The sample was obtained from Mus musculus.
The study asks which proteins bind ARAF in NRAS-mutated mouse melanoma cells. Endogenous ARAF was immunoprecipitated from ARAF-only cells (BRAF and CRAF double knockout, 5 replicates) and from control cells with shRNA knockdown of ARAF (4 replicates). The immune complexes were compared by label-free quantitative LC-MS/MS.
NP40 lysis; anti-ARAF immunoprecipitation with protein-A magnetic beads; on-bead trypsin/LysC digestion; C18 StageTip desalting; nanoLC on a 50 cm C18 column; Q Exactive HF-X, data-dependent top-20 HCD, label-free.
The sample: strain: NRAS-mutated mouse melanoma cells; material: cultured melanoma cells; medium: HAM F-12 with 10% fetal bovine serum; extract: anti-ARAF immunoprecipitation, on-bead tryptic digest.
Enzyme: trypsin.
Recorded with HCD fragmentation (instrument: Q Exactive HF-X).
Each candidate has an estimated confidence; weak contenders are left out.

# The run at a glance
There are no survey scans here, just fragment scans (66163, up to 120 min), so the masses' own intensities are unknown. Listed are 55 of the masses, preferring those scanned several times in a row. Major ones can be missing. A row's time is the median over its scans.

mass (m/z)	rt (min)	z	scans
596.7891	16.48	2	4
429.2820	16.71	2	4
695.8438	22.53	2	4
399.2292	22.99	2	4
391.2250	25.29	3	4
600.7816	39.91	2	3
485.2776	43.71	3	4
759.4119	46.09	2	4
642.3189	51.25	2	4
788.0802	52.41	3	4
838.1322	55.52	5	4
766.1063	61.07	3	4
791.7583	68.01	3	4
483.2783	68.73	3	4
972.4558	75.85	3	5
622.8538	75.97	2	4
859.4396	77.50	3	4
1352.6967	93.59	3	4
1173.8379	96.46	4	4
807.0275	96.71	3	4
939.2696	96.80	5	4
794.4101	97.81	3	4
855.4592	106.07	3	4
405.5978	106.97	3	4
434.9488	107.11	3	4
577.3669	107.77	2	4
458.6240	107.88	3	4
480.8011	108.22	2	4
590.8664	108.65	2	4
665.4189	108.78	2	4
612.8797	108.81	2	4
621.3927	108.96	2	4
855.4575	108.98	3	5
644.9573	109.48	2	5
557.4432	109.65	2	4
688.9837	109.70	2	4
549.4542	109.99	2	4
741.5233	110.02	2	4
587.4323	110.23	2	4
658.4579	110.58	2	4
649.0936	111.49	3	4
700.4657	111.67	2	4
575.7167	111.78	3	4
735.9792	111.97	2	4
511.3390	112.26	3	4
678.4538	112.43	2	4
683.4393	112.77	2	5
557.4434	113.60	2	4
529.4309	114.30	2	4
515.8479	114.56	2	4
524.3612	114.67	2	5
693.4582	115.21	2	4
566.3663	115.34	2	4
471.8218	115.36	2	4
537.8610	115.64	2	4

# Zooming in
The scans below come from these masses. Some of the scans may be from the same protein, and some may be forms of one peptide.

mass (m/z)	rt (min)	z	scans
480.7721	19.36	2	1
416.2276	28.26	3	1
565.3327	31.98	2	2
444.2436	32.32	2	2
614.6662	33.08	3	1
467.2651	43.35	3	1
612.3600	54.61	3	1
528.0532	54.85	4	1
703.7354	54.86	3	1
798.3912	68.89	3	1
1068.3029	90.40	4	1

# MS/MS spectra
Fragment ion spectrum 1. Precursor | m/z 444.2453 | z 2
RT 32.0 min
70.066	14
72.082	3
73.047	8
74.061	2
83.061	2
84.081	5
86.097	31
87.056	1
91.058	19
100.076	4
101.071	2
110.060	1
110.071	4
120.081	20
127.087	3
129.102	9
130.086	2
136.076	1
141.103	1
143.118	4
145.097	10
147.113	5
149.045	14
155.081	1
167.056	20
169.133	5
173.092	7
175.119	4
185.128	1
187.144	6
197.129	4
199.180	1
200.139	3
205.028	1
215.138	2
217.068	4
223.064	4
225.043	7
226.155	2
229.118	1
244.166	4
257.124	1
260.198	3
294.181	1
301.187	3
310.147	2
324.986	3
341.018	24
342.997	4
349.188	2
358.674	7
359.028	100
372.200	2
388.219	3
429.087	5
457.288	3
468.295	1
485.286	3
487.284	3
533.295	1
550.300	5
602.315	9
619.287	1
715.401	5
Matches:
1) ATIDVSGPK | 0.99
From: AHNAK nucleoprotein (Ahnak, E9Q616)
Matched peaks: 70.066 [P immonium], 72.082 [V immonium], 74.061 [T immonium], 84.081 [K-NH3 immonium], 86.097 [L/I immonium], 129.102 [y1-H2O], 130.086 [y1-NH3], 145.097 [a2], 147.113 [y1], 155.081 [b2-H2O], 173.092 [b2], 226.155 [y2-H2O], 244.166 [y2], 301.187 [y3], 388.219 [y4], 487.284 [y5], 602.315 [y6], 715.401 [y7]

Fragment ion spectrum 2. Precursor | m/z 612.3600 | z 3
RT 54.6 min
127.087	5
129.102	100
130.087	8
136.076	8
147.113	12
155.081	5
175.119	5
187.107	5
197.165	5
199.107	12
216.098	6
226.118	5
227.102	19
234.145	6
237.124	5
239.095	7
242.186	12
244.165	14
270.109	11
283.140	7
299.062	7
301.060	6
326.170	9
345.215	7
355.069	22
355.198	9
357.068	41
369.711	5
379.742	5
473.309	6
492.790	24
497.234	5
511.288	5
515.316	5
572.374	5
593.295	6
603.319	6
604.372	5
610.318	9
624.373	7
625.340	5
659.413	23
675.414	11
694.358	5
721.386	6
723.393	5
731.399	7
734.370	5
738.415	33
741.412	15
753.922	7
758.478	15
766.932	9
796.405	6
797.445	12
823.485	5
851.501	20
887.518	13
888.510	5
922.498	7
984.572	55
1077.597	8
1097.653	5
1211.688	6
Matches:
1) LKGPDINLPEVSVKTPK | 0.99
From: AHNAK nucleoprotein (Ahnak, E9Q616)
Matched peaks: 127.087 [internal GP-CO], 129.102 [y1-H2O], 130.087 [y1-NH3], 147.113 [y1], 155.081 [internal GP], 187.107 [internal VS], 199.107 [internal TP], 227.102 [internal PE], 242.186 [b2], 244.165 [y2], 270.109 [internal GPD], 326.170 [internal PDI], 345.215 [y3], 369.711 [b7^2], 379.742 [y7^2], 473.309 [y4], 492.790 [y9^2], 511.288 [b5], 572.374 [y5], 624.373 [b6], 659.413 [y6], 721.386 [b7-NH3], 738.415 [b7], 758.478 [y7], 797.445 [y15^2], 851.501 [b8], 887.518 [y8], 984.572 [y9], 1077.597 [b10], 1097.653 [y10], 1211.688 [y11]

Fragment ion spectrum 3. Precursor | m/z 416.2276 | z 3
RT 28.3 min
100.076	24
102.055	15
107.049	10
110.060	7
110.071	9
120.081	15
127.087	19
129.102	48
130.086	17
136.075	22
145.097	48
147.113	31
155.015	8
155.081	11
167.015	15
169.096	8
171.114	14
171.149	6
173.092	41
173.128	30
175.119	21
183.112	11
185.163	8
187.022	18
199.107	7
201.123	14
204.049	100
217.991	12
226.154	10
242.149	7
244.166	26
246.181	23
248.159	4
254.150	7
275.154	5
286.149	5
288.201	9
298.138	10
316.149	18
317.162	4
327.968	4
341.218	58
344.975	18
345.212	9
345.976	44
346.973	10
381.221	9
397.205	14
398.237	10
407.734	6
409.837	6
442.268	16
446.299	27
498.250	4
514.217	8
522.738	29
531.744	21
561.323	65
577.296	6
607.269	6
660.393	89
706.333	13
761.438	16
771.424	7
Matches:
1) VKGEYEVTPPK | 0.99
From: AHNAK nucleoprotein (Ahnak, E9Q616)
Matched peaks: 102.055 [E immonium], 129.102 [y1-H2O], 130.086 [y1-NH3], 136.075 [Y immonium], 147.113 [y1], 171.114 [y3^2], 199.107 [b4-NH3^2], 226.154 [y2-H2O], 244.166 [y2], 341.218 [y3], 397.205 [b4-NH3], 442.268 [y4], 577.296 [b5], 706.333 [b6]
Apparently also in the isolation window: ATVDTVVK (2+), giving 173.092 [b2], 246.181 [y2], 446.299 [y4], 561.323 [y5], 660.393 [y6], 761.438 [y7]

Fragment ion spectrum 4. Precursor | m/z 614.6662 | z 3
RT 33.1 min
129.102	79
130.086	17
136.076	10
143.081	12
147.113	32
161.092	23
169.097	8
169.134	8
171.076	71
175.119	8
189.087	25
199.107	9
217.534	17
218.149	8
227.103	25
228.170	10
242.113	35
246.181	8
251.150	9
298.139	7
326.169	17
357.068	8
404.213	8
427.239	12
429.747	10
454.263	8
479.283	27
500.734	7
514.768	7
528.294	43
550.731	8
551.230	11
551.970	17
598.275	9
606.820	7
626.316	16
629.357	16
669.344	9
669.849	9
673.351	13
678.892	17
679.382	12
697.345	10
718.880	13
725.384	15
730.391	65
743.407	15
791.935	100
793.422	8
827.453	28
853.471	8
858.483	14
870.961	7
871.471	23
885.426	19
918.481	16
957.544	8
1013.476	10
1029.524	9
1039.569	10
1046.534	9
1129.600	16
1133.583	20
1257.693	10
Matches:
1) TSAPEVKGDVKGPQMAVK | 0.99
From: AHNAK nucleoprotein (Ahnak, E9Q616)
Matched peaks: 129.102 [y1-H2O], 130.086 [y1-NH3], 147.113 [y1], 161.092 [a2], 169.097 [internal AP], 171.076 [b2-H2O], 189.087 [b2], 199.107 [internal PE-CO], 227.103 [internal PE], 228.170 [y2-H2O], 242.113 [b3-H2O], 246.181 [y2], 298.139 [internal APE], 326.169 [internal PEV], 429.747 [y8^2], 454.263 [internal PEVK], 479.283 [y9^2], 528.294 [y15^3], 551.970 [y16^3], 626.316 [internal PEVKGD], 629.357 [y12^2], 678.892 [y13^2], 730.391 [y7], 743.407 [y14^2], 791.935 [y15^2], 827.453 [y16^2], 858.483 [y8], 870.961 [y17^2], 885.426 [b9], 957.544 [y9], 1129.600 [y11], 1257.693 [y12]

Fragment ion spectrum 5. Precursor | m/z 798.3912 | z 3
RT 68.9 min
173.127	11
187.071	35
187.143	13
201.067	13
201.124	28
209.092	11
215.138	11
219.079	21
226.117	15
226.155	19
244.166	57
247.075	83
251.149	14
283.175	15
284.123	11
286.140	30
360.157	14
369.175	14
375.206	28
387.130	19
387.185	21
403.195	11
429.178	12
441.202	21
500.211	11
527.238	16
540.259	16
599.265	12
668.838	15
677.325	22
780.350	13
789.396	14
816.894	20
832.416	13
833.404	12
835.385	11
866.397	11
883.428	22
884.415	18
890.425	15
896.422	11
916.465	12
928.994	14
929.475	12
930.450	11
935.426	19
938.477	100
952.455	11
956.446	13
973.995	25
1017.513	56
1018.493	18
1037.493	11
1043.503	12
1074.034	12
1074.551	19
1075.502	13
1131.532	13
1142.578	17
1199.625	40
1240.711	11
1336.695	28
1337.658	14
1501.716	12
Matches:
1) MDISAPDVEVHGPEWNLKMPK | 0.90
From: AHNAK nucleoprotein (Ahnak, E9Q616)
Matched peaks: 173.127 [internal IS-CO], 201.124 [internal IS], 219.079 [a2], 226.155 [y2-H2O], 244.166 [y2], 247.075 [b2], 284.123 [internal APD], 360.157 [b3], 375.206 [y3], 387.185 [internal DISA], 429.178 [b4-H2O], 500.211 [b5-H2O], 668.838 [y11^2], 677.325 [internal PDVEVH], 929.475 [y16-H2O^2], 938.477 [y16^2], 973.995 [y17^2], 1017.513 [y18^2], 1074.034 [y19^2], 1075.502 [b19^2], 1199.625 [y10], 1336.695 [y11]

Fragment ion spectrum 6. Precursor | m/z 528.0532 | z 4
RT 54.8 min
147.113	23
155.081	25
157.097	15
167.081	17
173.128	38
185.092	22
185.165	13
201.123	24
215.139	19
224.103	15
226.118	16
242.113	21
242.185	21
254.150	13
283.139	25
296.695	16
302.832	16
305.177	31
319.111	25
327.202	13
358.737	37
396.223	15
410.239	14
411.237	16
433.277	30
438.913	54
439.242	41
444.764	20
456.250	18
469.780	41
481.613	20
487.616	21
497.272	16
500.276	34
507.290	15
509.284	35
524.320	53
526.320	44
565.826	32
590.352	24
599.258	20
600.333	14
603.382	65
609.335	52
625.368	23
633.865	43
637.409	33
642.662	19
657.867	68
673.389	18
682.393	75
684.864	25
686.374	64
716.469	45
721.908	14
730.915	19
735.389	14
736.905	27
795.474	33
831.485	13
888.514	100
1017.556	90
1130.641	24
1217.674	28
Matches:
1) LKGPQITGPSLEGDLGLKGTK | 0.99
From: AHNAK nucleoprotein (Ahnak, E9Q616)
Matched peaks: 147.113 [y1], 155.081 [internal GP], 157.097 [internal PS-CO], 167.081 [internal PS-H2O], 173.128 [internal SL-CO], 185.092 [internal PS], 201.123 [internal SL], 215.139 [internal IT], 224.103 [internal GPS-H2O], 226.118 [internal PQ], 242.113 [internal GPS], 242.185 [b2], 254.150 [b5-NH3^2], 283.139 [internal GPQ], 305.177 [y3], 358.737 [y7^2], 396.223 [internal GPQI], 411.237 [internal KGPQ], 433.277 [y4], 438.913 [y13^3], 444.764 [y9^2], 497.272 [internal PQITG], 500.276 [y10-H2O^2], 507.290 [b5-NH3], 509.284 [y10^2], 524.320 [b5], 565.826 [y11^2], 600.333 [y12-H2O^2], 603.382 [y6], 609.335 [y12^2], 637.409 [b6], 657.867 [y13^2], 686.374 [y14^2], 716.469 [y7], 736.905 [y15^2], 795.474 [b8], 831.485 [y8], 888.514 [y9], 1017.556 [y10], 1130.641 [y11], 1217.674 [y12]

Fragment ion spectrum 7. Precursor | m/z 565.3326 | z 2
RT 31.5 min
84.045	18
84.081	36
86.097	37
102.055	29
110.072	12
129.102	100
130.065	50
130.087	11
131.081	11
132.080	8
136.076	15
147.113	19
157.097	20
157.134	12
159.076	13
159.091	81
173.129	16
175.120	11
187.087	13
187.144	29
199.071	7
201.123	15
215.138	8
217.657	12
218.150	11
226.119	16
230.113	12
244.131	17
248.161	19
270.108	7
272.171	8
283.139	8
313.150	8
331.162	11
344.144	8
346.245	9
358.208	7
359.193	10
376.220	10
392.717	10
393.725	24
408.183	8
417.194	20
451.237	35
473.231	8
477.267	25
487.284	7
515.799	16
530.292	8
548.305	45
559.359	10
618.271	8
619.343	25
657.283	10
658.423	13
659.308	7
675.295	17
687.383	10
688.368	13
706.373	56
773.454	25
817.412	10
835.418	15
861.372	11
Matches:
1) VGSLDVNVKAK | 0.99
From: AHNAK nucleoprotein (Ahnak, E9Q616)
Matched peaks: 84.081 [K-NH3 immonium], 86.097 [L/I immonium], 129.102 [a2], 130.087 [y1-NH3], 147.113 [y1], 157.097 [b2], 201.123 [y2-NH3], 218.150 [y2], 226.119 [b3-H2O], 244.131 [b3], 346.245 [y3], 487.284 [y9^2], 515.799 [y10^2], 559.359 [y5], 658.423 [y6], 773.454 [y7]
Apparently also in the isolation window: SDKGTEGWESAATQTK (3+), giving 248.161 [y2], 331.162 [b3], 376.220 [y3], 477.267 [y4], 548.305 [y5], 618.271 [b6], 619.343 [y6], 675.295 [b7], 706.373 [y7], 835.418 [y8], 861.372 [b8]

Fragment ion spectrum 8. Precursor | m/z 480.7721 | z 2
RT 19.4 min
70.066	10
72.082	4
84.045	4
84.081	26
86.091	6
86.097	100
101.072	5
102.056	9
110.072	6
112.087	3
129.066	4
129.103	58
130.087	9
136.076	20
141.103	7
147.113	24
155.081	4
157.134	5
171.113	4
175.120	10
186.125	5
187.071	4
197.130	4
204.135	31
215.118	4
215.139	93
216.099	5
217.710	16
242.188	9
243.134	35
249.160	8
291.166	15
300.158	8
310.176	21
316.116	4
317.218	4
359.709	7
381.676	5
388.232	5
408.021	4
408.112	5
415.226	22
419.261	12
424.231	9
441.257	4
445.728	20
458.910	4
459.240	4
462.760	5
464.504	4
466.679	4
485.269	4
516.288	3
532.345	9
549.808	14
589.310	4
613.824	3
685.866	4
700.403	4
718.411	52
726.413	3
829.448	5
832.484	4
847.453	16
Matches:
1) LEGELKGSK | 0.98
From: AHNAK nucleoprotein (Ahnak, E9Q616)
Matched peaks: 84.045 [E-H2O immonium], 84.081 [K-NH3 immonium], 86.097 [L/I immonium], 102.056 [E immonium], 129.103 [y1-H2O], 130.087 [y1-NH3], 147.113 [y1], 186.125 [internal KG], 187.071 [internal EG], 215.139 [a2], 242.188 [internal LK], 243.134 [b2], 291.166 [y3], 300.158 [b3], 316.116 [internal EGE], 359.709 [y7^2], 415.226 [y8-H2O^2], 419.261 [y4], 424.231 [y8^2], 532.345 [y5], 700.403 [y7-H2O], 718.411 [y7], 829.448 [y8-H2O], 847.453 [y8]

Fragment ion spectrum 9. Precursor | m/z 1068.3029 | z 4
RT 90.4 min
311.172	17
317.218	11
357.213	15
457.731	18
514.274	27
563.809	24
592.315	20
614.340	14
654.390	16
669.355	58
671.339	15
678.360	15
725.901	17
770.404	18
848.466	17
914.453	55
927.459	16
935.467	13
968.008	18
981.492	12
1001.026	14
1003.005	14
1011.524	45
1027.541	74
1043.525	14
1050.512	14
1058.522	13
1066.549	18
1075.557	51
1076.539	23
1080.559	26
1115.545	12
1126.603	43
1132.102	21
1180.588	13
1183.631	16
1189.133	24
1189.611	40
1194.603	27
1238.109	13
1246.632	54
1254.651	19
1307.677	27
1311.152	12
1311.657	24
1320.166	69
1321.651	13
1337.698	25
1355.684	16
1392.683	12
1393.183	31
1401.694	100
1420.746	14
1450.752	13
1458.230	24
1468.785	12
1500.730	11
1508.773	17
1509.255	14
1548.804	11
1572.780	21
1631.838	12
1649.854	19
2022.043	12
Matches:
1) TGVVKEGDQIVGATIYFDNLQSGEVTQLLNTMGHHTVGLK | 0.99
From: AHNAK nucleoprotein (Ahnak, E9Q616)
Matched peaks: 317.218 [y3], 357.213 [b4], 457.731 [b9^2], 514.274 [b10^2], 563.809 [b11^2], 592.315 [b12^2], 614.340 [b6], 654.390 [y6], 669.355 [b14-H2O^2], 678.360 [b14^2], 725.901 [b15-H2O^2], 848.466 [y8], 914.453 [b9], 968.008 [y18^2], 1003.005 [y19-NH3^2], 1011.524 [y19^2], 1027.541 [b10], 1066.549 [y20-H2O^2], 1075.557 [y20^2], 1080.559 [y10], 1126.603 [b11], 1132.102 [y21^2], 1180.588 [y22-NH3^2], 1183.631 [b12], 1189.133 [y22^2], 1194.603 [y11], 1238.109 [y23-NH3^2], 1246.632 [y23^2], 1254.651 [b13], 1307.677 [y12], 1311.152 [b25^2], 1311.657 [y24-NH3^2], 1320.166 [y24^2], 1337.698 [b14-H2O], 1392.683 [y25-H2O^2], 1393.183 [y25-NH3^2], 1401.694 [y25^2], 1420.746 [y13], 1458.230 [y26^2], 1468.785 [b15], 1508.773 [y27^2], 1548.804 [y14], 1572.780 [y29^2], 1631.838 [b16], 1649.854 [y15], 2022.043 [y19]

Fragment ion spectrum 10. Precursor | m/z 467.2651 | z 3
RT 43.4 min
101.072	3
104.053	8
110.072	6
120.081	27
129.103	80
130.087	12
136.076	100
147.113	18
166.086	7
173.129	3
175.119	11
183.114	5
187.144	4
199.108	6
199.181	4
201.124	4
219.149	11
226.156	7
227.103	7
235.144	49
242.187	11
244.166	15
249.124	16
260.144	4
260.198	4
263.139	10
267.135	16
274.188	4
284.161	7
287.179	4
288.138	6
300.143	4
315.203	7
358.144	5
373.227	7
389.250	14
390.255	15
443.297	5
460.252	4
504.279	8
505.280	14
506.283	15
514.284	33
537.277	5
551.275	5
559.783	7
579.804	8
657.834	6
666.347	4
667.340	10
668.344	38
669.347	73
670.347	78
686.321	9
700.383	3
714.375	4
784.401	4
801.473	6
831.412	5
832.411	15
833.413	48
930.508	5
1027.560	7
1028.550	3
Matches:
1) LKMPEMNIKAPK | 0.99
From: AHNAK nucleoprotein (Ahnak, E9Q616)
Matched peaks: 104.053 [M immonium], 129.103 [y1-H2O], 130.087 [y1-NH3], 147.113 [y1], 226.156 [y2-H2O], 242.187 [b2], 244.166 [y2], 315.203 [y3], 373.227 [b3], 443.297 [y4], 505.280 [y9-H2O^2], 514.284 [y9^2], 579.804 [y10^2], 801.473 [y7], 930.508 [y8], 1027.560 [y9]

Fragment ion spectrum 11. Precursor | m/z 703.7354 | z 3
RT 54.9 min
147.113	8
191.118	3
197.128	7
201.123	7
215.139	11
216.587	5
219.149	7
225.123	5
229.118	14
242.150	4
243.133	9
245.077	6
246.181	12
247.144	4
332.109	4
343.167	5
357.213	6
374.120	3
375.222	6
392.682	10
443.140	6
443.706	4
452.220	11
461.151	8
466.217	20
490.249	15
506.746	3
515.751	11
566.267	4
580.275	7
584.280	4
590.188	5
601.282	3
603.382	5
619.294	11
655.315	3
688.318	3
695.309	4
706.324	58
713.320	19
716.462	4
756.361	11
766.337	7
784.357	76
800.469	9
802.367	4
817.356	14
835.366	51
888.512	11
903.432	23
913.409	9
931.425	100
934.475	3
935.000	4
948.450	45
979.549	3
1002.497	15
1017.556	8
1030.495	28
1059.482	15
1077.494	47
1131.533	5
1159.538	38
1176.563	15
Same neutral mass as scan 6, in a different charge state and at about the same time. The peaks in common include scan 6's y1, y6, y7, y9 and y10.
Matches:
1) LKGPQITGPSLEGDLGLKGTK | 0.90
From: AHNAK nucleoprotein (Ahnak, E9Q616)
Matched peaks: 147.113 [y1], 603.382 [y6], 716.462 [y7], 888.512 [y9], 979.549 [b10], 1017.556 [y10]

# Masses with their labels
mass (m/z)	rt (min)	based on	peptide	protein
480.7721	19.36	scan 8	LEGELKGSK	Ahnak
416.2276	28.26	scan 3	VKGEYEVTPPK	Ahnak
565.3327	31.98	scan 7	VGSLDVNVKAK	Ahnak
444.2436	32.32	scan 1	ATIDVSGPK	Ahnak
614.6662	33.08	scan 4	TSAPEVKGDVKGPQMAVK	Ahnak
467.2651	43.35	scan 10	LKMPEMNIKAPK	Ahnak
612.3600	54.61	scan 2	LKGPDINLPEVSVKTPK	Ahnak
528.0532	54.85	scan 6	LKGPQITGPSLEGDLGLKGTK	Ahnak
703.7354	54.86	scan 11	LKGPQITGPSLEGDLGLKGTK	Ahnak
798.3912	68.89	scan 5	MDISAPDVEVHGPEWNLKMPK	Ahnak
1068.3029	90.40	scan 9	TGVVKEGDQIVGATIYFDNLQSGEVTQLLNTMGHHTVGLK	Ahnak

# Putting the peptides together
- Scans 1, 2, 3, 4, 5, 6, 7, 8, 9, 10 and 11: 10 peptides of AHNAK nucleoprotein (Ahnak, E9Q616). These scans cover residues 47-86, 255-265, 376-396, 526-543, 616-636, 681-697, 712-731, 933-944 and 1152-1160 of its 5656 residues.